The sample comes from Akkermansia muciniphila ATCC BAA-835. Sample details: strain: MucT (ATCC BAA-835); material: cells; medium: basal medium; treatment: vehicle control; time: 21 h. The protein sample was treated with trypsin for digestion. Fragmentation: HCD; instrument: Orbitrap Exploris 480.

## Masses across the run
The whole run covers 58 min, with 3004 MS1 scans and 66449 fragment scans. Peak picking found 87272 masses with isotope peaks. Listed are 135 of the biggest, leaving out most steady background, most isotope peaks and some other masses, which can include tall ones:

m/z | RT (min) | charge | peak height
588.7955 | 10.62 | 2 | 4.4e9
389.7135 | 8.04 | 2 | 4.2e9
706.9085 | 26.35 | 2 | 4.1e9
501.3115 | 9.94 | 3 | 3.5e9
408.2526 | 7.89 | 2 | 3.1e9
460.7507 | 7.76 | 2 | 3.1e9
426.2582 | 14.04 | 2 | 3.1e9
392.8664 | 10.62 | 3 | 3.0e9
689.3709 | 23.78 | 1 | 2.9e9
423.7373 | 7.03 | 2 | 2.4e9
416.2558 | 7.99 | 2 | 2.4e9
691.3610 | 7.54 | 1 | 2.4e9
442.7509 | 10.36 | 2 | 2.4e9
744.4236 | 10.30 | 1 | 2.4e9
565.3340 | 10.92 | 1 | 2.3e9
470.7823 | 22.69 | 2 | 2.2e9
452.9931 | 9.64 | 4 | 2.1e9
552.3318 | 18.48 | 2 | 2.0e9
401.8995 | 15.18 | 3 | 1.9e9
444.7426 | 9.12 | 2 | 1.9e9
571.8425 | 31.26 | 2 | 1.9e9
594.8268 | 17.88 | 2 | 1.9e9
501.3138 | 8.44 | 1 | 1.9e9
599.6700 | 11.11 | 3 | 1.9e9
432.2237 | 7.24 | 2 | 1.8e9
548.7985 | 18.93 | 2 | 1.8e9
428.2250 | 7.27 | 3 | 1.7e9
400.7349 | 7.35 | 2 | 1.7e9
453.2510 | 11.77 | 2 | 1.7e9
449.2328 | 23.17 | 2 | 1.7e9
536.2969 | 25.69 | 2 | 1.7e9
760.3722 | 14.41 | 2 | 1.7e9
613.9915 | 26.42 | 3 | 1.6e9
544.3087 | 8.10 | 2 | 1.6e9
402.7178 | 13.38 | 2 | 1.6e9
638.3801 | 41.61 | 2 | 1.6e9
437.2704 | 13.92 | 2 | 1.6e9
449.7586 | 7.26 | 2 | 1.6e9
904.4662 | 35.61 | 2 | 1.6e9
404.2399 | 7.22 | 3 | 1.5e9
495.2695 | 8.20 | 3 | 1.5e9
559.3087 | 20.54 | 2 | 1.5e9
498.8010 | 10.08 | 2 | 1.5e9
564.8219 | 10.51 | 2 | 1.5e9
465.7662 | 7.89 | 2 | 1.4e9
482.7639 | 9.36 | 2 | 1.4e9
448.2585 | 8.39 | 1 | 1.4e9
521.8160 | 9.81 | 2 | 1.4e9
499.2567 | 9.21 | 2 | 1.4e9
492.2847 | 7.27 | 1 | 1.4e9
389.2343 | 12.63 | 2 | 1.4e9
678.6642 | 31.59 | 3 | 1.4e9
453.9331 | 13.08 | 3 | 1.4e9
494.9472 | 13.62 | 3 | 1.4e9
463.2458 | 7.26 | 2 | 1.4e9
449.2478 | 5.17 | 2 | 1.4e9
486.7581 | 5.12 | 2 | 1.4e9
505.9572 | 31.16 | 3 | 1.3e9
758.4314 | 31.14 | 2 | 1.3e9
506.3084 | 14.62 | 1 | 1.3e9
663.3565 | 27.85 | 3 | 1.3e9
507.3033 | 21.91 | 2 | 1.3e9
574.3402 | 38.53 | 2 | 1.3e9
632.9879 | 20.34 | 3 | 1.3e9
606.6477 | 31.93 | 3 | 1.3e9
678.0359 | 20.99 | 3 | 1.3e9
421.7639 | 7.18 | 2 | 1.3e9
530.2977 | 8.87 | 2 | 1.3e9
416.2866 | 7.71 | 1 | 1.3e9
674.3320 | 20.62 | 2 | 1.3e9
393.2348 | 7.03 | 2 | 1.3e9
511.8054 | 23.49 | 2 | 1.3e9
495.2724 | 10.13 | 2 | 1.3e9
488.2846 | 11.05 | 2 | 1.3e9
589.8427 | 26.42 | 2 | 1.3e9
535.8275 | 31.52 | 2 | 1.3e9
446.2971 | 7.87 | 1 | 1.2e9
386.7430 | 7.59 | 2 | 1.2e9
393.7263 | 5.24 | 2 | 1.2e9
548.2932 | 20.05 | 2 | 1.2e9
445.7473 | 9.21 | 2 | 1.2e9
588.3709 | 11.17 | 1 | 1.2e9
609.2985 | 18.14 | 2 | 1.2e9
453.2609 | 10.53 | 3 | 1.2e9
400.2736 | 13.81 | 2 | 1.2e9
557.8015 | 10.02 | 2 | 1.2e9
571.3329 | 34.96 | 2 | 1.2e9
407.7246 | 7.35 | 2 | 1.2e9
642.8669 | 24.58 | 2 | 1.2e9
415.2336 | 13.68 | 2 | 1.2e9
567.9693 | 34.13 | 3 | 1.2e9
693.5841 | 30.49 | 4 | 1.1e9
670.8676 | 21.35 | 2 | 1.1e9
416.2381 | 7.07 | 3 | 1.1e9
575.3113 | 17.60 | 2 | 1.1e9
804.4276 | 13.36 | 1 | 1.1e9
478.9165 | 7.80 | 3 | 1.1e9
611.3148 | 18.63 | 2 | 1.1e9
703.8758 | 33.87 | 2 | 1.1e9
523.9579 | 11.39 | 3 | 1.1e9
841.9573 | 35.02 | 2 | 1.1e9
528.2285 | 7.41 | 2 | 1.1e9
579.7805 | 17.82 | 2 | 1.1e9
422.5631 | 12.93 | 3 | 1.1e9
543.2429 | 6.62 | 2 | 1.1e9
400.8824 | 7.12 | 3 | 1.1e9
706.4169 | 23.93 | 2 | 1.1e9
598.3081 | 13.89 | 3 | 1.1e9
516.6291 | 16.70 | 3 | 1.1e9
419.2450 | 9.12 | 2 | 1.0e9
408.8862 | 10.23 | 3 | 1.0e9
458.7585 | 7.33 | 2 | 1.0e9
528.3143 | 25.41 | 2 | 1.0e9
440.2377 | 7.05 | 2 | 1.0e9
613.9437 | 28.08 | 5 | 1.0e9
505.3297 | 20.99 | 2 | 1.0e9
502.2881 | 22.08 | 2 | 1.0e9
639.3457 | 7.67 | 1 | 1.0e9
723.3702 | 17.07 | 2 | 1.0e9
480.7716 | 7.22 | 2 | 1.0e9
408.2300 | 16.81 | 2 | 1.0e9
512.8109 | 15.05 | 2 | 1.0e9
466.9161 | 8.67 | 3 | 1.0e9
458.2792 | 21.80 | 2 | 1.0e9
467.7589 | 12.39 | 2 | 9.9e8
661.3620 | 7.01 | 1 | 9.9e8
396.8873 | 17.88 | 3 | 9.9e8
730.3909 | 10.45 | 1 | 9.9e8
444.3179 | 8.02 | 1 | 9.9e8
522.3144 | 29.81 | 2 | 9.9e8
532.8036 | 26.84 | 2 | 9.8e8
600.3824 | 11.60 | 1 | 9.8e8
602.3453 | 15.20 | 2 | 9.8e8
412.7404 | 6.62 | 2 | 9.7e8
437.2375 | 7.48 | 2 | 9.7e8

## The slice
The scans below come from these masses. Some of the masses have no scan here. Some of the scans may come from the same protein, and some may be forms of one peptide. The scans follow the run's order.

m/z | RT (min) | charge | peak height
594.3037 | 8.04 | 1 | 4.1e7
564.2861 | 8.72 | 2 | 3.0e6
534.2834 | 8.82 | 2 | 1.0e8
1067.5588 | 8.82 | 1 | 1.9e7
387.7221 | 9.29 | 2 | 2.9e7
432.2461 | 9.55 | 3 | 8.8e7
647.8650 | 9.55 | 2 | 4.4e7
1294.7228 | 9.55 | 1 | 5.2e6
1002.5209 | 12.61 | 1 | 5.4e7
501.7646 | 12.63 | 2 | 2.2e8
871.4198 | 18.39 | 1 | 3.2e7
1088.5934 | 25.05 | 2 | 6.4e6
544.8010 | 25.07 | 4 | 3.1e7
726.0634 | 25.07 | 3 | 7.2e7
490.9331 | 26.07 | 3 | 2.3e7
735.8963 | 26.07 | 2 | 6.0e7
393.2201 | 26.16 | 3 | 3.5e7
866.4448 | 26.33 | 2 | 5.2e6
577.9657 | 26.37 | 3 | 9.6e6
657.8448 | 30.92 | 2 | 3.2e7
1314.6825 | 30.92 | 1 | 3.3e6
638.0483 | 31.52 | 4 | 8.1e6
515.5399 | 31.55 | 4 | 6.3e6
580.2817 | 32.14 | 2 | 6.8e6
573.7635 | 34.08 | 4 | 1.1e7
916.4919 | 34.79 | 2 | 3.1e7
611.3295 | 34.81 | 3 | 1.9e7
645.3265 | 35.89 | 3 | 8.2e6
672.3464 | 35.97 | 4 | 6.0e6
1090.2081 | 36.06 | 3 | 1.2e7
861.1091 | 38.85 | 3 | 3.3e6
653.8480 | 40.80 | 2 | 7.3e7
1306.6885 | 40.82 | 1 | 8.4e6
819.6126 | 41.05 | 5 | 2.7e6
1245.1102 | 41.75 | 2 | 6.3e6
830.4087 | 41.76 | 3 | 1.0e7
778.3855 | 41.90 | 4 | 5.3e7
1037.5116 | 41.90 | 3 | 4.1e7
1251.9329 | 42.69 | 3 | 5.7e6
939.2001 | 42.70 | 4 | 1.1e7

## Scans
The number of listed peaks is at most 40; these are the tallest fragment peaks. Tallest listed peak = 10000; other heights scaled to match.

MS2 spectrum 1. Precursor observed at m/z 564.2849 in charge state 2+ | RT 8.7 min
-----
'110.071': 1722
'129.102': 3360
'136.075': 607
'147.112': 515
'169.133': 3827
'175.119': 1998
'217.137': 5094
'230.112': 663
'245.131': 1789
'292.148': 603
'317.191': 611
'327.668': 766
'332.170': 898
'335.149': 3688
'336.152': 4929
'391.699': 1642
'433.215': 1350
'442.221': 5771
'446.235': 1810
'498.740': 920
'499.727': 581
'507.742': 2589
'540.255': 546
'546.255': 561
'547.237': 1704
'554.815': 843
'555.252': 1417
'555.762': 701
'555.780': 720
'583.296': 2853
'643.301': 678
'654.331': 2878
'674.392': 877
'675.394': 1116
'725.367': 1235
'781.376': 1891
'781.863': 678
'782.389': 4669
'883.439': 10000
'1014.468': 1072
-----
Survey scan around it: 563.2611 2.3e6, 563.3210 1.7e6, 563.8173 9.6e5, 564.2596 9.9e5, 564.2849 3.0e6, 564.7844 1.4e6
Peak labels: 175.119 is y1, 317.191 is y3, 446.235 is y4, 583.296 is y5, 292.148 is y5²⁺, 654.331 is y6, 327.668 is y6²⁺, 725.367 is y7, 782.389 is y8, 391.699 is y8²⁺, 883.439 is y9, 442.221 is y9²⁺, 1014.468 is y10, 507.742 is y10²⁺, 245.131 is b2, 433.215 is y9-H2O²⁺, 498.740 is y10-H2O²⁺, 217.137 is a2, 230.112 is int(TGA), 110.071 is immonium H
Best match: LMTGAAHEAAR [0.99]

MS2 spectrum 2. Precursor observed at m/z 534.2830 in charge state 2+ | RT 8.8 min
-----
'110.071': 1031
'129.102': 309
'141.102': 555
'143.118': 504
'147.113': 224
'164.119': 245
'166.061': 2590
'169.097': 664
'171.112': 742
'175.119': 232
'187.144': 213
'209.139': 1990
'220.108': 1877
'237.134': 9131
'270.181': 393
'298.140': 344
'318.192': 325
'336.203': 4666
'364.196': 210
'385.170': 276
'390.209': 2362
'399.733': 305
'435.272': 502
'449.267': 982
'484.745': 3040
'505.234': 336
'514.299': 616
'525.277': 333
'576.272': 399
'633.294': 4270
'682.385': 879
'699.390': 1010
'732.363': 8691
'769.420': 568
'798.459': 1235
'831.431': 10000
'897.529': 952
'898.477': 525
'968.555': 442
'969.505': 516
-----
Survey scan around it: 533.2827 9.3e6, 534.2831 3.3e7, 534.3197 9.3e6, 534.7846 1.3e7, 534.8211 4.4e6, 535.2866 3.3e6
Peak labels: 175.119 is y1, 390.209 is y4, 505.234 is y5, 576.272 is y6, 633.294 is y7, 732.363 is y8, 831.431 is y9, 484.745 is y10²⁺, 237.134 is b2, 336.203 is b3, 435.272 is b4, 318.192 is b3-H2O, 209.139 is a2, 525.277 is precursor-H2O²⁺, 110.071 is immonium H
Best match: VHVVGADGTGR [0.99]
Further peaks fit a co-eluting peptide: VAVVGRPNAGK, 2+, precursor 534.32. Ions: 147.113 is y1, 171.112 is b2, 270.181 is b3, 699.390 is y7, 798.459 is y8, 897.529 is y9

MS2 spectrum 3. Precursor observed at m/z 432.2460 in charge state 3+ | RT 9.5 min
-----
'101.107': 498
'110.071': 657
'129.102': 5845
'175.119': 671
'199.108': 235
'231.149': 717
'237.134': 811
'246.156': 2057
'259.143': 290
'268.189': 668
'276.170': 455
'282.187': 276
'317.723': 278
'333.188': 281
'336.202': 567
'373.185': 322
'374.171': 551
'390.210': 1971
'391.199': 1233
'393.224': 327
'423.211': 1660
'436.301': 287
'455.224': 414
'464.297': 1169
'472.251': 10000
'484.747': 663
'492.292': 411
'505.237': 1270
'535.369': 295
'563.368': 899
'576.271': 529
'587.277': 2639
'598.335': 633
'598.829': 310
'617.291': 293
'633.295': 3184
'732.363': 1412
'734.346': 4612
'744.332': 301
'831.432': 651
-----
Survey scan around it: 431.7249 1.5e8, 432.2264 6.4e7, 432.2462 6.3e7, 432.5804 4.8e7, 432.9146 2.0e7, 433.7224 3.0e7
Relative to scan 2, this peptide measures about 227.16 Da heavier. Shared peaks include scan 2's y1, y4, y5, y6, y7, y8, y9 and y10²⁺. Moved by the same mass: that scan's b2 to 464.297 (b4 here), b3 to 563.368 (b5 here).
Peak labels: 175.119 is y1, 333.188 is y3, 390.210 is y4, 505.237 is y5, 576.271 is y6, 633.295 is y7, 732.363 is y8, 831.432 is y9, 484.747 is y10²⁺, 598.335 is y12²⁺, 464.297 is b4, 563.368 is b5, 282.187 is b5²⁺, 373.185 is y4-NH3, 436.301 is a4, 535.369 is a5, 336.202 is int(VHV), 393.224 is int(HVVG), 101.107 is immonium K, 110.071 is immonium H
Best match: VKVHVVGADGTGR [0.99]
Further peaks fit a co-eluting peptide: KFDPEAR, 2+, precursor 431.73. Ions: 246.156 is y2, 276.170 is b2, 391.199 is b3, 472.251 is y4, 587.277 is y5, 617.291 is b5, 734.346 is y6

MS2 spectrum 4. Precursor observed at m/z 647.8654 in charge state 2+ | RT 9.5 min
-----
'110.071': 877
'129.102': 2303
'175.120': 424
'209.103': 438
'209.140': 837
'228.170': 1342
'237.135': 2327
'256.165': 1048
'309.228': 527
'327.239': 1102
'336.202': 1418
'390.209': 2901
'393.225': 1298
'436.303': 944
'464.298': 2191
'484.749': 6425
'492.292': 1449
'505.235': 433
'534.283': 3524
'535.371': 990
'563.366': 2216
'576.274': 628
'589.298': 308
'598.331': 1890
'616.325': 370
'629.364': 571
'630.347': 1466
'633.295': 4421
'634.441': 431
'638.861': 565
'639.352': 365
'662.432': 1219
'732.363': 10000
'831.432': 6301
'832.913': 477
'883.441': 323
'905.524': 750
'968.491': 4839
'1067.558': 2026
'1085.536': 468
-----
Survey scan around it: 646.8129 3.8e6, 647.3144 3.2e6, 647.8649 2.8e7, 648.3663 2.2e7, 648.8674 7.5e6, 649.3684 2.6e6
Same neutral mass as scan 3, in a different charge state and at about the same time. Shared peaks include scan 3's y4, y5, y6, y7, y8, y9, y10²⁺ and y12²⁺.
Peak labels: 175.120 is y1, 390.209 is y4, 505.235 is y5, 576.274 is y6, 633.295 is y7, 732.363 is y8, 831.432 is y9, 968.491 is y10, 484.749 is y10²⁺, 1067.558 is y11, 534.283 is y11²⁺, 598.331 is y12²⁺, 228.170 is b2, 327.239 is b3, 464.298 is b4, 563.366 is b5, 662.432 is b6, 905.524 is b9, 309.228 is b3-H2O, 436.303 is a4, 535.371 is a5, 634.441 is a6, 638.861 is precursor-H2O²⁺, 639.352 is precursor-NH3²⁺, 209.140 is int(VH-CO), 237.135 is int(VH), 256.165 is int(VVG), 336.202 is int(VHV), 393.225 is int(HVVG), 110.071 is immonium H
Best match: VKVHVVGADGTGR [0.99]

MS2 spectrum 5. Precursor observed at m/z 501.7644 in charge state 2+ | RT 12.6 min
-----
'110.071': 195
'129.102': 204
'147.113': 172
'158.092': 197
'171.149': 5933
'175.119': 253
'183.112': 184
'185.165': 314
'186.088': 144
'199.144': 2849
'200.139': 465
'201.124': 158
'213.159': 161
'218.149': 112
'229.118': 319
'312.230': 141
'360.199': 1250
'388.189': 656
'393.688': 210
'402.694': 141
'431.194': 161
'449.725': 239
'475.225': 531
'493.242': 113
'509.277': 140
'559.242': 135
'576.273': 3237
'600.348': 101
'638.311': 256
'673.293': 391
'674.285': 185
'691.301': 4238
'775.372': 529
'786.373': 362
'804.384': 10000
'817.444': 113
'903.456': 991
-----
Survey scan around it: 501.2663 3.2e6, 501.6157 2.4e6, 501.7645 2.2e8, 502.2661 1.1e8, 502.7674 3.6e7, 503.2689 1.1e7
Peak labels: 175.119 is y1, 360.199 is y3, 475.225 is y4, 576.273 is y5, 691.301 is y6, 804.384 is y7, 402.694 is y7²⁺, 903.456 is y8, 199.144 is b2, 312.230 is b3, 158.092 is y1-NH3, 559.242 is y5-NH3, 673.293 is y6-H2O, 786.373 is y7-H2O, 393.688 is y7-H2O²⁺, 171.149 is a2, 185.165 is int(VL-CO), 186.088 is int(NA), 201.124 is int(LD-CO), 213.159 is int(VL), 229.118 is int(LD)
Best match: VVLDTDNAR [0.99]

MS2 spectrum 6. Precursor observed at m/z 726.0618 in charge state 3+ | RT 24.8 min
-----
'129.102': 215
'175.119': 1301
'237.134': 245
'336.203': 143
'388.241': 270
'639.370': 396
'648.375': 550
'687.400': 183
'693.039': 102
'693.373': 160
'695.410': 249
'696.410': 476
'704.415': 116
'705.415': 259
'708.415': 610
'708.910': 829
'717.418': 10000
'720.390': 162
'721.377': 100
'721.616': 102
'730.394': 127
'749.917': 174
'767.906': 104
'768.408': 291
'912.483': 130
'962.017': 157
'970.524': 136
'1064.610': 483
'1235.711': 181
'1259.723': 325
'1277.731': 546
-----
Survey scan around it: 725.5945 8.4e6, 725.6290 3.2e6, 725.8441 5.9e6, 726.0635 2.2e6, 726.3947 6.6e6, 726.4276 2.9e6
Against scan 2, the neutral mass is about 1108.61 Da heavier. Shared peaks include scan 2's b2, b3 and y1.
Peak labels: 175.119 is y1, 749.917 is y13²⁺, 970.524 is y18²⁺, 693.039 is y19³⁺, 237.134 is b2, 336.203 is b3, 912.483 is y17-NH3²⁺, 962.017 is y18-NH3²⁺, 720.390 is precursor-NH3³⁺, 693.373 is y19³⁺ 13C
Best match: VHVVGADGTGRDRIPAWITR [0.60]; or anything else [0.40]

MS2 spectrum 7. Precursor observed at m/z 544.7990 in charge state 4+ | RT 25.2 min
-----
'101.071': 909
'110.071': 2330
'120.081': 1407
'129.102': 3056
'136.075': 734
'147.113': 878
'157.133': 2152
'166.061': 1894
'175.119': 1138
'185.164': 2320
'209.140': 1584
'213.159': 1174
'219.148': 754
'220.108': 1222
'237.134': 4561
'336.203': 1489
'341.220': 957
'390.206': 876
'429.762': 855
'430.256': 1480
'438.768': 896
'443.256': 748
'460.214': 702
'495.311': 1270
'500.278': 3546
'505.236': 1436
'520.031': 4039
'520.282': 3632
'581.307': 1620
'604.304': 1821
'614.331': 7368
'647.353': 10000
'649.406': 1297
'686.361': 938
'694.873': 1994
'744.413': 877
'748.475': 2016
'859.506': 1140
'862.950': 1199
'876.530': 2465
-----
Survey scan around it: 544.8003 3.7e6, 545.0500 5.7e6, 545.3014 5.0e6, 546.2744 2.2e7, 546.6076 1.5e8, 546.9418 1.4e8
Against scan 2, this peptide measures about 1108.62 Da heavier. The peaks in common include that scan's b2, b3 and y1.
Peak labels: 175.119 is y1, 500.278 is y13³⁺, 581.307 is y16³⁺, 614.331 is y17³⁺, 647.353 is y18³⁺, 520.031 is y19⁴⁺, 237.134 is b2, 336.203 is b3, 862.950 is y16-NH3²⁺, 209.140 is a2, 110.071 is immonium H, 520.282 is y19⁴⁺ 13C
Best match: VHVVGADGTGRDRIPAWITR [0.90]
Further peaks fit a co-eluting peptide: VLQVFKLNK, 2+, precursor 544.85. Ions: 147.113 is y1, 213.159 is b2, 341.220 is b3, 649.406 is y5, 748.475 is y6, 876.530 is y7

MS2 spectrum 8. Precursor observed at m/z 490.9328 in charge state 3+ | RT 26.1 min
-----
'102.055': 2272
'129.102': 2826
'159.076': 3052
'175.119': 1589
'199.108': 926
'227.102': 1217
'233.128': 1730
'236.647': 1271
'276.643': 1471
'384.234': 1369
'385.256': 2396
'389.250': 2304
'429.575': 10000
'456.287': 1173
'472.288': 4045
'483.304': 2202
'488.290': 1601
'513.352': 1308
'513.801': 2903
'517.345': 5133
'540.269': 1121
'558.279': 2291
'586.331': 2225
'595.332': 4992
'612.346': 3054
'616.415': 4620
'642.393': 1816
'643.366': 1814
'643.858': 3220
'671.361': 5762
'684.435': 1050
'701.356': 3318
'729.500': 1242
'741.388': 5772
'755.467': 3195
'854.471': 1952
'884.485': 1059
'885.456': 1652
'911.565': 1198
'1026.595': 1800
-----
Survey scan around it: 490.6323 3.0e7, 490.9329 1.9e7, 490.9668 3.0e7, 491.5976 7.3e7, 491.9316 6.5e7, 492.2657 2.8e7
Peak labels: 175.119 is y1, 472.288 is y4, 236.647 is y4²⁺, 586.331 is y5, 701.356 is y6, 558.279 is b4, 671.361 is b5, 885.456 is b7, 540.269 is b4-H2O, 643.366 is a5
Best match: RQWSLVDNPSLR [0.99]
Further peaks fit a co-eluting peptide: RGVAVEEIVKLTR, 3+, precursor 490.63. Ions: 384.234 is b4, 389.250 is y3, 483.304 is b5, 517.345 is y4, 612.346 is b6, 616.415 is y5, 729.500 is y6, 741.388 is b7, 854.471 is b8

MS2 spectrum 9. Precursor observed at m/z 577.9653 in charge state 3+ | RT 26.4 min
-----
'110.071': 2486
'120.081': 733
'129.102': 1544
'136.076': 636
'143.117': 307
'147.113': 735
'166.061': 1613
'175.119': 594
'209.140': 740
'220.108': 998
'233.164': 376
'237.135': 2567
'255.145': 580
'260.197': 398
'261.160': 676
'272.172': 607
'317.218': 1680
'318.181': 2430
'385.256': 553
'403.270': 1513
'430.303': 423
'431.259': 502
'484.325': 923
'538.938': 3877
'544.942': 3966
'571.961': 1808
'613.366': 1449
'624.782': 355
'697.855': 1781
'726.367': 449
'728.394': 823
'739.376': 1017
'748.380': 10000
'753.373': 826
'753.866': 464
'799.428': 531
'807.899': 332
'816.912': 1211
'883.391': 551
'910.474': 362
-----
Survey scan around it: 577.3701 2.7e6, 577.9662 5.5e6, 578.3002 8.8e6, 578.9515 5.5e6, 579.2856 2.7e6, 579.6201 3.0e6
Peak labels: 175.119 is y1, 272.172 is y2, 385.256 is y3, 484.325 is y4, 613.366 is y5, 728.394 is y6, 799.428 is y7, 697.855 is y11²⁺, 748.380 is y12²⁺, 816.912 is y13²⁺, 544.942 is y13³⁺, 237.135 is b2, 624.782 is b10²⁺, 255.145 is y2-NH3, 739.376 is y12-H2O²⁺, 807.899 is y13-H2O²⁺, 209.140 is a2, 571.961 is precursor-H2O³⁺, 110.071 is immonium H, 120.081 is immonium F, 136.076 is immonium Y
Best match: VHTYREFADEVLPR [0.99]

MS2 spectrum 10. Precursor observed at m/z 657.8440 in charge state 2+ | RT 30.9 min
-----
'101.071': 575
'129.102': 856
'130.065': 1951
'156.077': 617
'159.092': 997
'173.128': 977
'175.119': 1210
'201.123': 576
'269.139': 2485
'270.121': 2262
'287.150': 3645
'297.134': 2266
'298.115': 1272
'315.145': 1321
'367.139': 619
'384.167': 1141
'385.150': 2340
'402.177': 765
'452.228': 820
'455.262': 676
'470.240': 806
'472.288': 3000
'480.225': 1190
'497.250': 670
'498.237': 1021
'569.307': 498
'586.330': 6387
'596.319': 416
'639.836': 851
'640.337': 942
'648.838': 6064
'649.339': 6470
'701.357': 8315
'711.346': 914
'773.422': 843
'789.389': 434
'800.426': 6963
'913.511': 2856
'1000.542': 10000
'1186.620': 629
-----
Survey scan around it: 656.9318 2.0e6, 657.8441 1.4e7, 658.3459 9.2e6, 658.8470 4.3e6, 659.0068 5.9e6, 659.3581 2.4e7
Compared with scan 8, the neutral mass is about 156.10 Da lighter. Shared peaks include scan 8's y1, y4, y5 and y6. Moved by the same mass: that scan's b4 to 402.177 (b3 here).
Peak labels: 175.119 is y1, 472.288 is y4, 586.330 is y5, 701.357 is y6, 800.426 is y7, 913.511 is y8, 1000.542 is y9, 1186.620 is y10, 315.145 is b2, 402.177 is b3, 455.262 is y4-NH3, 569.307 is y5-NH3, 297.134 is b2-H2O, 298.115 is b2-NH3, 384.167 is b3-H2O, 385.150 is b3-NH3, 497.250 is b4-H2O, 498.237 is b4-NH3, 596.319 is b5-H2O, 711.346 is b6-H2O, 101.071 is a1, 287.150 is a2, 648.838 is precursor-H2O²⁺, 173.128 is int(SL-CO), 201.123 is int(SL), 159.092 is immonium W, 649.339 is precursor-H2O²⁺ 13C
Best match: QWSLVDNPSLR [0.99]

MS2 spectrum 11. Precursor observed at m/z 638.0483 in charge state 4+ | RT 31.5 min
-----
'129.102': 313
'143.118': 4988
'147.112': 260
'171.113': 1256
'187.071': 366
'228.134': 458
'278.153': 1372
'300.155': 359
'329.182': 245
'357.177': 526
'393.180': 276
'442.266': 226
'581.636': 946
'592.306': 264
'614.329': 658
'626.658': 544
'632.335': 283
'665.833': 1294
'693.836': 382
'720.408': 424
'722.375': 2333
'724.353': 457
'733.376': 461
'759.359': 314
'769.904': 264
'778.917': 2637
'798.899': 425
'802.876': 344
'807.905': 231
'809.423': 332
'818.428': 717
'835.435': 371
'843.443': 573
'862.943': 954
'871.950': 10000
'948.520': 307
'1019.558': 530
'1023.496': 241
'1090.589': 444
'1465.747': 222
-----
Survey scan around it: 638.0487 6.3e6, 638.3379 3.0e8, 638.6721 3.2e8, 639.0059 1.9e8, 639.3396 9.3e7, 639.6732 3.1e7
Peak labels: 693.836 is y11²⁺, 802.876 is y13²⁺, 759.359 is b6
Best match: EKKDEEWSMGDMWHTLTNRR [0.60]; or anything else [0.40]
Further peaks fit a co-eluting peptide: GIGEILCHAAIDKAKDMK, 3+, precursor 638.34. Ions: 147.112 is y1, 171.113 is b2, 228.134 is b3, 278.153 is y2, 357.177 is b4, 393.180 is y3, 720.408 is y6, 835.435 is y7, 948.520 is y8, 1019.558 is y9, 1090.589 is y10

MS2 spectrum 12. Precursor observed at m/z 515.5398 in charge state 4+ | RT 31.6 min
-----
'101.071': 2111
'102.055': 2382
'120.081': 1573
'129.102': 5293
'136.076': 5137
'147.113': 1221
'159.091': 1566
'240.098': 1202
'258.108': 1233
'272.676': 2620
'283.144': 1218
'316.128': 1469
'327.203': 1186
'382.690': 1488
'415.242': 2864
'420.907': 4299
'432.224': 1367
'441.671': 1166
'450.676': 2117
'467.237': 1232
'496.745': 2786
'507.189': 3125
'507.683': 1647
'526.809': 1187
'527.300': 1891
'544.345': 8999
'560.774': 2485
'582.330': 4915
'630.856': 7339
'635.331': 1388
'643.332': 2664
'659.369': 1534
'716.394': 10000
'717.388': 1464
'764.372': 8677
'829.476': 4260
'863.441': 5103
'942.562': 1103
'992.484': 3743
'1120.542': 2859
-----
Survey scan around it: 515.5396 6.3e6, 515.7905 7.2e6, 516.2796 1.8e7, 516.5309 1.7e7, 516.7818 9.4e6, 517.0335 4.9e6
Peak labels: 147.113 is y1, 582.330 is y11²⁺, 630.856 is y12²⁺, 420.907 is y12³⁺, 129.102 is a2, 101.071 is immonium Q, 102.055 is immonium E, 159.091 is immonium W
Best match: GVWEITLPPDALAHGQKVK [0.60]; or anything else [0.40]
Further peaks fit a co-eluting peptide: YFRPAEVEQLLGDPTKAK, 4+, precursor 516.28. Ions: 467.237 is b3, 544.345 is y5, 635.331 is b5, 659.369 is y6, 716.394 is y7, 764.372 is b6, 829.476 is y8, 863.441 is b7, 942.562 is y9, 992.484 is b8, 1120.542 is b9

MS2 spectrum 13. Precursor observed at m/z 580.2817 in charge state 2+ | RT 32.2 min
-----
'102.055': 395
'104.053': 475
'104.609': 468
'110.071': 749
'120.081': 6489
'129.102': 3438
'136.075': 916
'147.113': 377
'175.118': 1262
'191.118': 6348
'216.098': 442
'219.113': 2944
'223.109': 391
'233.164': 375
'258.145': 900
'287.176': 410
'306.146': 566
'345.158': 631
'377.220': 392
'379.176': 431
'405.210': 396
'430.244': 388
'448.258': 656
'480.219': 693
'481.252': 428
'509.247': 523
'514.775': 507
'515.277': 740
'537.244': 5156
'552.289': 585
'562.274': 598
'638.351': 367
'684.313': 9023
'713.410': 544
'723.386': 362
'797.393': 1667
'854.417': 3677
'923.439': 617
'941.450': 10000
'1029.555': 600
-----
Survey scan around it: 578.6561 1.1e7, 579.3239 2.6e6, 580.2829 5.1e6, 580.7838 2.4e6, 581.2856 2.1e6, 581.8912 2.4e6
Peak labels: 175.118 is y1, 379.176 is y3, 480.219 is y4, 537.244 is y5, 684.313 is y6, 797.393 is y7, 854.417 is y8, 941.450 is y9, 219.113 is b2, 306.146 is b3, 923.439 is y9-H2O, 345.158 is b4-H2O, 191.118 is a2, 258.145 is int(SGL), 405.210 is int(FSGL), 120.081 is immonium F
Best match: AFSGLFGTTCR [0.99]

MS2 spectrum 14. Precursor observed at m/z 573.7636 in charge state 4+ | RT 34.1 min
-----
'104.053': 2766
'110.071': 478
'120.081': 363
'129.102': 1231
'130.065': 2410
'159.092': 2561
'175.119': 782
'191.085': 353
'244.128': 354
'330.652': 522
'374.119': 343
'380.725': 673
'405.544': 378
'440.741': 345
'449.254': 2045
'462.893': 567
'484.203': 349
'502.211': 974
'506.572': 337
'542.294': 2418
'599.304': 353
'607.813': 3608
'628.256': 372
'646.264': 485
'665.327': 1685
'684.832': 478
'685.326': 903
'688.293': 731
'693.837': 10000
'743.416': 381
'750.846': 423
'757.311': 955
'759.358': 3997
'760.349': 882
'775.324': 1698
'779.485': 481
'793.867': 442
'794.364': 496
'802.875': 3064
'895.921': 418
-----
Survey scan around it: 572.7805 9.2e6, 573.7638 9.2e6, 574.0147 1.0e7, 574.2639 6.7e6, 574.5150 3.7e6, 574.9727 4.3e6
Peak labels: 175.119 is y1, 380.725 is y6²⁺, 449.254 is y7²⁺, 542.294 is y8²⁺, 607.813 is y9²⁺, 405.544 is y9³⁺, 665.327 is y10²⁺, 693.837 is y11²⁺, 462.893 is y11³⁺, 759.358 is y12²⁺, 506.572 is y12³⁺, 802.875 is y13²⁺, 895.921 is y14²⁺, 244.128 is b2, 502.211 is b4, 688.293 is b5, 775.324 is b6, 743.416 is y6-NH3, 440.741 is y7-NH3²⁺, 599.304 is y9-NH3²⁺, 684.832 is y11-H2O²⁺, 685.326 is y11-NH3²⁺, 750.846 is y12-NH3²⁺, 793.867 is y13-H2O²⁺, 794.364 is y13-NH3²⁺, 484.203 is b4-H2O, 757.311 is b6-H2O, 374.119 is int(DEE), 104.053 is immonium M, 110.071 is immonium H, 159.092 is immonium W
Best match: KDEEWSMGDMWHTLTNRR [0.99]

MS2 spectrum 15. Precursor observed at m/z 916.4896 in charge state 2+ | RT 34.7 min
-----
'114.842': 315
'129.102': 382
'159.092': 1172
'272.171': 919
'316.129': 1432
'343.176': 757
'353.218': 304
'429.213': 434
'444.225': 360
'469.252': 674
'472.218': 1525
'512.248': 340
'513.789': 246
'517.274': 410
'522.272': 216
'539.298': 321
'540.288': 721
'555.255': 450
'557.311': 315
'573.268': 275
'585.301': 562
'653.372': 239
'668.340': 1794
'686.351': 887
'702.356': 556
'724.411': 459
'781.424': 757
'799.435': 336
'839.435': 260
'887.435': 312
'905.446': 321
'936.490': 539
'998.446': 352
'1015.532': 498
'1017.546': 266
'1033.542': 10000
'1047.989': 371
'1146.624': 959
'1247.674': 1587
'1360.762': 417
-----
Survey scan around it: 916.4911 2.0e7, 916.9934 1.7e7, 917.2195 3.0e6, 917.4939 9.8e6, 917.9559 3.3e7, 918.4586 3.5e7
Peak labels: 469.252 is y4, 540.288 is y5, 653.372 is y6, 724.411 is y7, 839.435 is y8, 936.490 is y9, 1033.542 is y10, 517.274 is y10²⁺, 1146.624 is y11, 1247.674 is y12, 1360.762 is y13, 343.176 is b3, 472.218 is b4, 585.301 is b5, 686.351 is b6, 799.435 is b7, 1015.532 is y10-H2O, 668.340 is b6-H2O, 781.424 is b7-H2O, 129.102 is a2, 444.225 is a4, 557.311 is a5, 316.129 is int(WE), 429.213 is int(WEI), 159.092 is immonium W
Best match: GVWEITLPPDALAHGQK [0.99]

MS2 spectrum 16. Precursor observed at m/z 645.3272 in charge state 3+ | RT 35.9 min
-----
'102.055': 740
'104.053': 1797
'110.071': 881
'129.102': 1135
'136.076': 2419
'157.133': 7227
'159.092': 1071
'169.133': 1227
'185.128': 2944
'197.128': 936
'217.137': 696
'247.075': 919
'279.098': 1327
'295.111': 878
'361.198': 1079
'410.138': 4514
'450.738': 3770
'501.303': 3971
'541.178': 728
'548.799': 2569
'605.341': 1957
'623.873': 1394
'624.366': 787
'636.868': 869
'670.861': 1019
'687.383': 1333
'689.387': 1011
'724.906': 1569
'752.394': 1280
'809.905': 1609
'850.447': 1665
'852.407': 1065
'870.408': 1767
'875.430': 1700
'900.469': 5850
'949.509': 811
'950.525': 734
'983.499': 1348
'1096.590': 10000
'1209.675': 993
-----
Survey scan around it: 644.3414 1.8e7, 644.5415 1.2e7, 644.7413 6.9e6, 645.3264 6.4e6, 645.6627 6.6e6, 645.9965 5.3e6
Peak labels: 361.198 is y2, 900.469 is y7, 450.738 is y7²⁺, 1096.590 is y9, 548.799 is y9²⁺, 1209.675 is y10, 605.341 is y10²⁺, 670.861 is y11²⁺, 752.394 is y12²⁺, 809.905 is y13²⁺, 875.430 is y14²⁺, 185.128 is b2, 157.133 is a2, 169.133 is int(PV-CO), 197.128 is int(PV), 247.075 is int(MD), 279.098 is int(DY), 295.111 is int(YM), 410.138 is int(MDY), 541.178 is int(MDYM), 102.055 is immonium E, 104.053 is immonium M, 136.076 is immonium Y, 159.092 is immonium W
Best match: AIMDYMLPVPQKGEWR [0.99]

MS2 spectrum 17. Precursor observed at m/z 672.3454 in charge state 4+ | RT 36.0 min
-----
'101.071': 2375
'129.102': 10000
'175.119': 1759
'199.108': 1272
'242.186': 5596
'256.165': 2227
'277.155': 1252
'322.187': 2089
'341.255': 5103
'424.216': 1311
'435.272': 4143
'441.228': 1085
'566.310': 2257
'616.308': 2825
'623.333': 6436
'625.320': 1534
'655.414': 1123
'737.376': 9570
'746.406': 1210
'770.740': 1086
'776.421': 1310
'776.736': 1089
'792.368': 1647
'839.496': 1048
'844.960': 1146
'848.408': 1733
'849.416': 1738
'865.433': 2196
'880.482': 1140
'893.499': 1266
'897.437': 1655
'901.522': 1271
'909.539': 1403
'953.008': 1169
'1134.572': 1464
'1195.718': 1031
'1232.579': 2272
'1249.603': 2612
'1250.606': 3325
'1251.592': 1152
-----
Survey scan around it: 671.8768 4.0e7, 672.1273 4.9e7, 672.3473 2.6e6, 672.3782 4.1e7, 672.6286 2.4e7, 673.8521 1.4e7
Peak labels: 175.119 is y1, 897.437 is y7, 792.368 is y13²⁺, 746.406 is b7, 893.499 is b8
Best match: LLNNPPPFPLNIDETNHVMAFHR [0.60]; or anything else [0.40]
Further peaks fit a co-eluting peptide: LKVPTLEGAATIKLPEGTQNGMIFR, 4+, precursor 671.88. Ions: 242.186 is b2, 322.187 is y2, 341.255 is b3, 435.272 is y3, 566.310 is y4, 623.333 is y5, 737.376 is y6, 865.433 is y7, 909.539 is b9

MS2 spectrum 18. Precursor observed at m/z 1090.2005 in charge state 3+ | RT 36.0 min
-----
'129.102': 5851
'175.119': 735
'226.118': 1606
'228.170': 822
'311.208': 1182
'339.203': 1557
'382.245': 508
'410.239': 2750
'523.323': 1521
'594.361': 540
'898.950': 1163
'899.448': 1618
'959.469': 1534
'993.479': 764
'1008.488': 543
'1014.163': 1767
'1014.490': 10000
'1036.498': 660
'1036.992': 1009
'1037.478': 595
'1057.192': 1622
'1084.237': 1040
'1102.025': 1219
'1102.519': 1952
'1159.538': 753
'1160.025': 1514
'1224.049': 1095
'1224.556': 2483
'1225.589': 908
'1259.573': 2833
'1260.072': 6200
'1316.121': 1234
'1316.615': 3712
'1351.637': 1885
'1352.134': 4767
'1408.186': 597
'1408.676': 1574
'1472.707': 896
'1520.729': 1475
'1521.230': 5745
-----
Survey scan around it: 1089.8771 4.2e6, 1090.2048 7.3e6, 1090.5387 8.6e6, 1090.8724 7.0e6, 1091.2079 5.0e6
Peak labels: none made
Best match: unidentified

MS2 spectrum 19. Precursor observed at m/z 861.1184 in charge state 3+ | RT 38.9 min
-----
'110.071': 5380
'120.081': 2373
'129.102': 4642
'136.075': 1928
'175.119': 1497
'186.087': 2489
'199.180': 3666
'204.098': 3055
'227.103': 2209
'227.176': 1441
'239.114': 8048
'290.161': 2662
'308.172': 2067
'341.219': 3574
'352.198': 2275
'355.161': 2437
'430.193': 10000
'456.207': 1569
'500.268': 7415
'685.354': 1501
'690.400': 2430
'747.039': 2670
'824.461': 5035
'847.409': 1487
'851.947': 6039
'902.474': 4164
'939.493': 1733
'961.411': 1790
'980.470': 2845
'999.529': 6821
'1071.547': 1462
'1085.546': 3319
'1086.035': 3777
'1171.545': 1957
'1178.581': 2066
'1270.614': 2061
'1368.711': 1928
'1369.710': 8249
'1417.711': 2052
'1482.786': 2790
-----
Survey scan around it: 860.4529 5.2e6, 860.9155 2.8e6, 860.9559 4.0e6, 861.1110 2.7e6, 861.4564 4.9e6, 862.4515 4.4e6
Peak labels: 175.119 is y1, 690.400 is y6, 902.474 is y8, 999.529 is y9, 500.268 is y9²⁺, 1417.711 is y13, 980.470 is y18²⁺, 1085.546 is y20²⁺, 227.176 is b2, 341.219 is b3, 199.180 is a2, 456.207 is int(PDDK), 120.081 is immonium F
Best match: LINAPLPDDKSPFCAPPDGLTLMR [0.90]

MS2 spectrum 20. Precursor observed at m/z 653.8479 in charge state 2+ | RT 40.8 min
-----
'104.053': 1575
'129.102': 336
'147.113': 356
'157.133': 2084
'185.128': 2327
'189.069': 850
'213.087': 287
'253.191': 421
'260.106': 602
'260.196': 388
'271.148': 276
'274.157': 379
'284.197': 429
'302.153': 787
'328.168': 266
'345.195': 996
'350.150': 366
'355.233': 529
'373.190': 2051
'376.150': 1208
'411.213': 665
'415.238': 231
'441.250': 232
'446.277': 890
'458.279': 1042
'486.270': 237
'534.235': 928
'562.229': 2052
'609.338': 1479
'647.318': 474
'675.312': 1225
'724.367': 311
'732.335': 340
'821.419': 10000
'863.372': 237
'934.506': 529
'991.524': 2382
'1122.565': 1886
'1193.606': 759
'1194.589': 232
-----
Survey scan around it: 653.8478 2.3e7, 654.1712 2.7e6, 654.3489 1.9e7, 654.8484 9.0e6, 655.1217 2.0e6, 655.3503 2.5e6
Peak labels: 147.113 is y1, 260.196 is y2, 446.277 is y3, 609.338 is y4, 724.367 is y5, 821.419 is y6, 411.213 is y6²⁺, 934.506 is y7, 991.524 is y8, 1122.565 is y9, 1193.606 is y10, 185.128 is b2, 373.190 is b4, 486.270 is b5, 129.102 is y1-H2O, 157.133 is a2, 345.195 is a4, 458.279 is a5, 189.069 is int(MG), 213.087 is int(PD), 260.106 is int(AMG), 302.153 is int(MGI), 350.150 is int(YW), 376.150 is int(PDY), 562.229 is int(PDYW), 675.312 is int(PDYWI), 104.053 is immonium M
Best match: LAMGIPDYWIK [0.99]

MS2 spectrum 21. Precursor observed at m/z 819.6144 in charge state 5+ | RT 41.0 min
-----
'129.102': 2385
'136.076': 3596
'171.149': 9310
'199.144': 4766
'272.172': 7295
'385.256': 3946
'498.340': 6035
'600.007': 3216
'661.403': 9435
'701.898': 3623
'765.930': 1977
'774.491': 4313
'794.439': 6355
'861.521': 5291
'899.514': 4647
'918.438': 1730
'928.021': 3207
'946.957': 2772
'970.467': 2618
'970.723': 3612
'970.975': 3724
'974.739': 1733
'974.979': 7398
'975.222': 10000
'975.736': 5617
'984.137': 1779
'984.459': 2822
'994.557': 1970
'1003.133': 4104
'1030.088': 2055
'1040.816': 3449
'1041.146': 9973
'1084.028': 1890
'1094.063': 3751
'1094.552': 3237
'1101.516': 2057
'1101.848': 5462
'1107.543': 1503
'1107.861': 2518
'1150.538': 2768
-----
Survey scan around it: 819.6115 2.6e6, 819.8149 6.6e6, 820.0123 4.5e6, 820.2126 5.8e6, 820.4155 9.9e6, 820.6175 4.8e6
Peak labels: 272.172 is y2, 385.256 is y3, 498.340 is y4, 661.403 is y5, 774.491 is y6, 861.521 is y7, 199.144 is b2, 1040.816 is b29³⁺, 171.149 is a2, 136.076 is immonium Y, 1041.146 is b29³⁺ 13C
Best match: VVLDTDNARFGGFGRQDVSMPHFTDGEGNLSLYLLPR [0.60]; or anything else [0.40]

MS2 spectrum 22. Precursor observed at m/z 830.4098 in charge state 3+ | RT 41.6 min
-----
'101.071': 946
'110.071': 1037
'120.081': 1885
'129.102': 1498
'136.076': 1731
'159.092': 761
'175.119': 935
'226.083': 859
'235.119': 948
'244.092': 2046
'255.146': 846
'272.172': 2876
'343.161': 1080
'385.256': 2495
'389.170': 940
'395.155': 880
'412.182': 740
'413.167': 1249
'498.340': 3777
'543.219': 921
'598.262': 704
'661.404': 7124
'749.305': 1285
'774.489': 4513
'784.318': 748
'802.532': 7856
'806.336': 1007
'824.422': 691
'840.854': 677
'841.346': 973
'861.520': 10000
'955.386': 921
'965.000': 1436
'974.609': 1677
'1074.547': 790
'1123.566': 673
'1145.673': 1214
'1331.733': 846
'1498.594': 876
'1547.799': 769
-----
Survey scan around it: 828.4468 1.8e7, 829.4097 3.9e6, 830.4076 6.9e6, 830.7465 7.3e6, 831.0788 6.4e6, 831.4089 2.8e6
Peak labels: 175.119 is y1, 272.172 is y2, 385.256 is y3, 498.340 is y4, 661.404 is y5, 774.489 is y6, 861.520 is y7, 974.609 is y8, 1145.673 is y10, 1331.733 is y12, 1547.799 is y14, 965.000 is y17²⁺, 1123.566 is y20²⁺, 244.092 is b2, 343.161 is b3, 255.146 is y2-NH3, 226.083 is b2-H2O, 412.182 is b4-H2O, 413.167 is b4-NH3, 543.219 is b5-H2O, 389.170 is b7-H2O²⁺, 1498.594 is b14-NH3, 749.305 is b14-H2O²⁺, 806.336 is b15-NH3²⁺, 101.071 is a1, 235.119 is int(PH), 598.262 is int(PHFTD), 110.071 is immonium H, 120.081 is immonium F, 136.076 is immonium Y
Best match: QDVSMPHFTDGEGNLSLYLLPR [0.99]

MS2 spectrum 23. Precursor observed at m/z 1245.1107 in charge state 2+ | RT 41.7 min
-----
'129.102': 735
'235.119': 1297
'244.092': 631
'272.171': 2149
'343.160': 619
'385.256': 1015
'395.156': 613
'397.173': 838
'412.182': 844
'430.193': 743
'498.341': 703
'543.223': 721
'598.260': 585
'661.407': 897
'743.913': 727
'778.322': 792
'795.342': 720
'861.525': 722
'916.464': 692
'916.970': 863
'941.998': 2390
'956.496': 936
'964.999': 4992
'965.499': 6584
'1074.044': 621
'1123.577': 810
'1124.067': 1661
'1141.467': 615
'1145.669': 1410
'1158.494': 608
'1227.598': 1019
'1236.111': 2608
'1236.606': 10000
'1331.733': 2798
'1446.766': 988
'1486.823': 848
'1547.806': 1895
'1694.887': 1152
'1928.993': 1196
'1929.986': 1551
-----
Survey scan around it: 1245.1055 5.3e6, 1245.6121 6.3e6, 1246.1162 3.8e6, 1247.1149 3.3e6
Same neutral mass as scan 22, at another charge and at about the same time. Recurring here: scan 22's y4, y5, y7, y10, y12, y14, y17²⁺ and y20²⁺.
Peak labels: 272.171 is y2, 385.256 is y3, 498.341 is y4, 661.407 is y5, 861.525 is y7, 1145.669 is y10, 1331.733 is y12, 1446.766 is y13, 1547.806 is y14, 1694.887 is y15, 916.464 is y16²⁺, 1928.993 is y17, 964.999 is y17²⁺, 1074.044 is y19²⁺, 1123.577 is y20²⁺, 244.092 is b2, 343.160 is b3, 430.193 is b4, 795.342 is b7, 1158.494 is b10, 956.496 is y17-NH3²⁺, 412.182 is b4-H2O, 543.223 is b5-H2O, 778.322 is b7-NH3, 1141.467 is b10-NH3, 1236.111 is precursor-H2O²⁺, 1236.606 is precursor-NH3²⁺, 235.119 is int(PH), 598.260 is int(PHFTD), 916.970 is y16²⁺ 13C, 965.499 is y17²⁺ 13C, 1929.986 is y17 13C
Best match: QDVSMPHFTDGEGNLSLYLLPR [0.99]

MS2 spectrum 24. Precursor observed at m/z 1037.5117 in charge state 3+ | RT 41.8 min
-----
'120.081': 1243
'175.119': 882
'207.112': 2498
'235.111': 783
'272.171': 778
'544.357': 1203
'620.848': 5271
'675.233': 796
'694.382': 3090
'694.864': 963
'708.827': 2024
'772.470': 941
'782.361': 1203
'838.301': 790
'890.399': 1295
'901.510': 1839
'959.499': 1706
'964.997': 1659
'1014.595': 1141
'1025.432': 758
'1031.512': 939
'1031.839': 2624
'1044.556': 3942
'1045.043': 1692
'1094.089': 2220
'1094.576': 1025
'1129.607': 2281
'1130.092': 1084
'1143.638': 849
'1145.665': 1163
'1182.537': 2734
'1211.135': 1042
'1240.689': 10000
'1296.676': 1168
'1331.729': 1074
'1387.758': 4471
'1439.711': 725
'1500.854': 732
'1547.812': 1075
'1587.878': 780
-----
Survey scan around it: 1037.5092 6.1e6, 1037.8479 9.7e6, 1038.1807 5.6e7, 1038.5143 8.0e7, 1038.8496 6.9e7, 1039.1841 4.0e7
Compared with scan 22, this peptide measures about 621.31 Da heavier. The peaks in common include that scan's y1, y2, y10, y12, y14 and y17²⁺.
Peak labels: 175.119 is y1, 272.171 is y2, 1145.665 is y10, 1331.729 is y12, 1547.812 is y14, 964.997 is y17²⁺, 1182.537 is b11, 708.827 is b13²⁺, 782.361 is b14²⁺, 890.399 is b16²⁺, 1031.512 is precursor-H2O³⁺, 1031.839 is precursor-NH3³⁺, 120.081 is immonium F
Best match: FGGFGRQDVSMPHFTDGEGNLSLYLLPR [0.90]
Further peaks fit a co-eluting peptide: SFDGNGNYAVGISDQSIFPEIELDQIKR, 3+, precursor 1038.18. Ions: 544.357 is y4, 772.470 is y6, 901.510 is y7, 1014.595 is y8, 1025.432 is b10, 1143.638 is y9, 1240.689 is y10, 1387.758 is y11, 1587.878 is y13

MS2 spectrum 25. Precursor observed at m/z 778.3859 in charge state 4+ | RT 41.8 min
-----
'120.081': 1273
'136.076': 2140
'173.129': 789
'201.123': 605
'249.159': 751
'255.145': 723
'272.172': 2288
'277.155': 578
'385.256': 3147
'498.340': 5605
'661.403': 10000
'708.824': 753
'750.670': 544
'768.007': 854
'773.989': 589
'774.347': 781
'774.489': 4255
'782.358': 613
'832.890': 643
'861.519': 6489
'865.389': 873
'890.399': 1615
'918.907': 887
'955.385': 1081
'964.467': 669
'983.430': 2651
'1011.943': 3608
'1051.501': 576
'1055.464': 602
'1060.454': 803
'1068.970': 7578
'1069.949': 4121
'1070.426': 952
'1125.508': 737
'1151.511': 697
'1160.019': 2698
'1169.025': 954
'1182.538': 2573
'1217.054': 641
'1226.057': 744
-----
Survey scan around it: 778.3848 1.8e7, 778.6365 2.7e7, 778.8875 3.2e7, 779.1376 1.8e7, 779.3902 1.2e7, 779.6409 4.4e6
The same neutral mass as scan 24, in a different charge state and at about the same time. The peaks in common include scan 24's b11, b13²⁺, b14²⁺, b16²⁺ and y2.
Peak labels: 272.172 is y2, 385.256 is y3, 498.340 is y4, 661.403 is y5, 774.489 is y6, 861.519 is y7, 865.389 is b8, 964.467 is b9, 1051.501 is b10, 1182.538 is b11, 708.824 is b13²⁺, 782.358 is b14²⁺, 832.890 is b15²⁺, 890.399 is b16²⁺, 918.907 is b17²⁺, 983.430 is b18²⁺, 1011.943 is b19²⁺, 1068.970 is b20²⁺, 1125.508 is b21²⁺, 750.670 is b21³⁺, 1169.025 is b22²⁺, 255.145 is y2-NH3, 1060.454 is b20-NH3²⁺, 1160.019 is b22-H2O²⁺, 1217.054 is b23-NH3²⁺, 173.129 is int(LS-CO), 201.123 is int(LS), 249.159 is int(LY-CO), 277.155 is int(LY), 120.081 is immonium F, 136.076 is immonium Y
Best match: FGGFGRQDVSMPHFTDGEGNLSLYLLPR [0.99]

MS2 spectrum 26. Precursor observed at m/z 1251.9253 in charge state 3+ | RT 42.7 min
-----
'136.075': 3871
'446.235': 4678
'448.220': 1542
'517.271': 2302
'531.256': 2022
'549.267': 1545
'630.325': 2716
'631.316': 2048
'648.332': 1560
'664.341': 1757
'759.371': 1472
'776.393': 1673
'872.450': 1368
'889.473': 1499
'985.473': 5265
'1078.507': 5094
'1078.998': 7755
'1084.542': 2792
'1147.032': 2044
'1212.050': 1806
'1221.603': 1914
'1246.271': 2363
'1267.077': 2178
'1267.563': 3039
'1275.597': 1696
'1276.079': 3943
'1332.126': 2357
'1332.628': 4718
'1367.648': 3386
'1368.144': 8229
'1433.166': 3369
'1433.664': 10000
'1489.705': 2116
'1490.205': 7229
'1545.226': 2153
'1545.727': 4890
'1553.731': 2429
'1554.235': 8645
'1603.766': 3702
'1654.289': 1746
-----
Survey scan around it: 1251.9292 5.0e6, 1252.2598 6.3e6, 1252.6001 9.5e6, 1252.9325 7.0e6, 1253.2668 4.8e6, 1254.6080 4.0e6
Peak labels: 446.235 is y4, 517.271 is y5, 664.341 is y6, 985.473 is y9, 1084.542 is y10, 1221.603 is y11, 1078.507 is y19²⁺, 1147.032 is y20²⁺, 1275.597 is y22²⁺, 1332.126 is y23²⁺, 1367.648 is y24²⁺, 1433.166 is y25²⁺, 1489.705 is y26²⁺, 1553.731 is y27²⁺, 448.220 is b4, 549.267 is b5, 648.332 is b6, 776.393 is b7, 889.473 is b8, 1545.727 is b27²⁺, 1545.226 is y27-NH3²⁺, 531.256 is b5-H2O, 630.325 is b6-H2O, 631.316 is b6-NH3, 759.371 is b7-NH3, 872.450 is b8-NH3, 1246.271 is precursor-NH3³⁺, 136.075 is immonium Y, 1332.628 is y23²⁺ 13C, 1368.144 is y24²⁺ 13C, 1433.664 is y25²⁺ 13C, 1490.205 is y26²⁺ 13C, 1554.235 is y27²⁺ 13C
Best match: LGYNTVQLMAIQEHPYYGSFGYHVSSFFAPSSR [0.90]

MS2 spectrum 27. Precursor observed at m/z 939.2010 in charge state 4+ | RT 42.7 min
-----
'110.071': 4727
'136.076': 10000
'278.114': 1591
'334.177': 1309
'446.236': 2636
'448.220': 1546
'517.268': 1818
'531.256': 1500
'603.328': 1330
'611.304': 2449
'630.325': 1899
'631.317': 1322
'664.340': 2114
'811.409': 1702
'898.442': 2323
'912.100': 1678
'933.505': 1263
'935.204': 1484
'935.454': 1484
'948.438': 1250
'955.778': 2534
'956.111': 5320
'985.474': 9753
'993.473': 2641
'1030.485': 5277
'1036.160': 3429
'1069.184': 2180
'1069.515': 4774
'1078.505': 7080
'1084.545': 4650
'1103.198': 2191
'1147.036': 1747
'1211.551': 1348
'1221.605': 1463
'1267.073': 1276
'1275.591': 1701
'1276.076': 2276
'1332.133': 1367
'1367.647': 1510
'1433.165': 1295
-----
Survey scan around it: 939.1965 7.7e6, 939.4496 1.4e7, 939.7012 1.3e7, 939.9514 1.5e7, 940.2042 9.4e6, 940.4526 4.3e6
Same neutral mass as scan 26, at another charge and at about the same time. The peaks in common include that scan's y10, y11, y19²⁺, y20²⁺, y22²⁺, y23²⁺, y24²⁺ and y25²⁺.
Peak labels: 446.236 is y4, 517.268 is y5, 664.340 is y6, 811.409 is y7, 898.442 is y8, 985.474 is y9, 1084.545 is y10, 1221.605 is y11, 611.304 is y11²⁺, 948.438 is y17²⁺, 1078.505 is y19²⁺, 1147.036 is y20²⁺, 1211.551 is y21²⁺, 1275.591 is y22²⁺, 1332.133 is y23²⁺, 1367.647 is y24²⁺, 912.100 is y24³⁺, 1433.165 is y25²⁺, 955.778 is y25³⁺, 993.473 is y26³⁺, 1036.160 is y27³⁺, 1069.184 is y28³⁺, 334.177 is b3, 448.220 is b4, 531.256 is b5-H2O, 630.325 is b6-H2O, 631.317 is b6-NH3, 278.114 is int(YN), 110.071 is immonium H, 136.076 is immonium Y, 956.111 is y25³⁺ 13C, 1069.515 is y28³⁺ 13C
Best match: LGYNTVQLMAIQEHPYYGSFGYHVSSFFAPSSR [0.99]

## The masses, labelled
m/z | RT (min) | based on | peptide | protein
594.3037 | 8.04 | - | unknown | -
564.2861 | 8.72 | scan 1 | LMTGAAHEAAR | truA
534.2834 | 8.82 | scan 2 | VHVVGADGTGR | 1,4-alpha-glucan branching enzyme (B2UML3)
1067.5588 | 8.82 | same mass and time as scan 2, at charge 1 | VHVVGADGTGR | 1,4-alpha-glucan branching enzyme (B2UML3)
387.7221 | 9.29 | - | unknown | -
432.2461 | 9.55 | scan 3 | VKVHVVGADGTGR | 1,4-alpha-glucan branching enzyme (B2UML3)
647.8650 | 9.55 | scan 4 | VKVHVVGADGTGR | 1,4-alpha-glucan branching enzyme (B2UML3)
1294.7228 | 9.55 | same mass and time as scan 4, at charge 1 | VKVHVVGADGTGR | 1,4-alpha-glucan branching enzyme (B2UML3)
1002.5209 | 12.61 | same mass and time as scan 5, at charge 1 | VVLDTDNAR | 1,4-alpha-glucan branching enzyme (B2UML3)
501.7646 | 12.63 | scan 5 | VVLDTDNAR | 1,4-alpha-glucan branching enzyme (B2UML3)
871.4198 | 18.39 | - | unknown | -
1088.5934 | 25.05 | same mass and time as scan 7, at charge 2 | VHVVGADGTGRDRIPAWITR | 1,4-alpha-glucan branching enzyme (B2UML3)
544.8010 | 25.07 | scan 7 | VHVVGADGTGRDRIPAWITR | 1,4-alpha-glucan branching enzyme (B2UML3)
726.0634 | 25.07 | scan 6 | VHVVGADGTGRDRIPAWITR (uncertain) | 1,4-alpha-glucan branching enzyme (B2UML3), if the peptide is right
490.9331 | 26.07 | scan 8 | RQWSLVDNPSLR | 1,4-alpha-glucan branching enzyme (B2UML3)
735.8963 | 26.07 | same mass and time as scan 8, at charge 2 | RQWSLVDNPSLR | 1,4-alpha-glucan branching enzyme (B2UML3)
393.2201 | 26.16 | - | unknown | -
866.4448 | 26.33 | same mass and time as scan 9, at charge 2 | VHTYREFADEVLPR | 1,4-alpha-glucan branching enzyme (B2UML3)
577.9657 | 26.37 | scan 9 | VHTYREFADEVLPR | 1,4-alpha-glucan branching enzyme (B2UML3)
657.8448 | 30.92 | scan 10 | QWSLVDNPSLR | 1,4-alpha-glucan branching enzyme (B2UML3)
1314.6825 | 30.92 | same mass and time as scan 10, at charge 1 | QWSLVDNPSLR | 1,4-alpha-glucan branching enzyme (B2UML3)
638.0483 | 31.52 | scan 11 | EKKDEEWSMGDMWHTLTNRR (uncertain) | 1,4-alpha-glucan branching enzyme (B2UML3), if the peptide is right
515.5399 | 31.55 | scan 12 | GVWEITLPPDALAHGQKVK (uncertain) | 1,4-alpha-glucan branching enzyme (B2UML3), if the peptide is right
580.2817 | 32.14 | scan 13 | AFSGLFGTTCR | truA
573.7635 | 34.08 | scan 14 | KDEEWSMGDMWHTLTNRR | 1,4-alpha-glucan branching enzyme (B2UML3)
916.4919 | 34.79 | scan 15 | GVWEITLPPDALAHGQK | 1,4-alpha-glucan branching enzyme (B2UML3)
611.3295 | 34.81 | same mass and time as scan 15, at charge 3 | GVWEITLPPDALAHGQK | 1,4-alpha-glucan branching enzyme (B2UML3)
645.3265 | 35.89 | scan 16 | AIMDYMLPVPQKGEWR | 1,4-alpha-glucan branching enzyme (B2UML3)
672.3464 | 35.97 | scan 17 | LLNNPPPFPLNIDETNHVMAFHR (uncertain) | 1,4-alpha-glucan branching enzyme (B2UML3), if the peptide is right
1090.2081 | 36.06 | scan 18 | unknown | -
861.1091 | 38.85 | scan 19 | LINAPLPDDKSPFCAPPDGLTLMR | truA
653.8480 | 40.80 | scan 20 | LAMGIPDYWIK | 1,4-alpha-glucan branching enzyme (B2UML3)
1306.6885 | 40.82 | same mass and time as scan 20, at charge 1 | LAMGIPDYWIK | 1,4-alpha-glucan branching enzyme (B2UML3)
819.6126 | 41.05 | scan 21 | VVLDTDNARFGGFGRQDVSMPHFTDGEGNLSLYLLPR (uncertain) | 1,4-alpha-glucan branching enzyme (B2UML3), if the peptide is right
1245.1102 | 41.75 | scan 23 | QDVSMPHFTDGEGNLSLYLLPR | 1,4-alpha-glucan branching enzyme (B2UML3)
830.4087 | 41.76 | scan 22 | QDVSMPHFTDGEGNLSLYLLPR | 1,4-alpha-glucan branching enzyme (B2UML3)
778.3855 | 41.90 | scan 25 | FGGFGRQDVSMPHFTDGEGNLSLYLLPR | 1,4-alpha-glucan branching enzyme (B2UML3)
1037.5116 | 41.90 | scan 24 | FGGFGRQDVSMPHFTDGEGNLSLYLLPR | 1,4-alpha-glucan branching enzyme (B2UML3)
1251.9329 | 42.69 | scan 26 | LGYNTVQLMAIQEHPYYGSFGYHVSSFFAPSSR | 1,4-alpha-glucan branching enzyme (B2UML3)
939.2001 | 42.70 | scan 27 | LGYNTVQLMAIQEHPYYGSFGYHVSSFFAPSSR | 1,4-alpha-glucan branching enzyme (B2UML3)

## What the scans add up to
- Scans 1, 13 and 19: 3 peptides of tRNA pseudouridine synthase A (truA, B2UNB6). These scans cover residues 34-44, 206-216 and 227-250 of its 265 residues.
- Scans 2, 3, 4, 5, 7, 8, 9, 10, 14, 15, 16, 20, 22, 23, 24, 25, 26 and 27: 14 peptides of 1,4-alpha-glucan branching enzyme (Amuc_1751, B2UML3). These scans cover residues 99-137, 189-202, 206-238, 409-419, 425-442, 538-549 and 605-657 of its 678 residues. Scans 6, 11, 12, 17 and 21 may belong here too.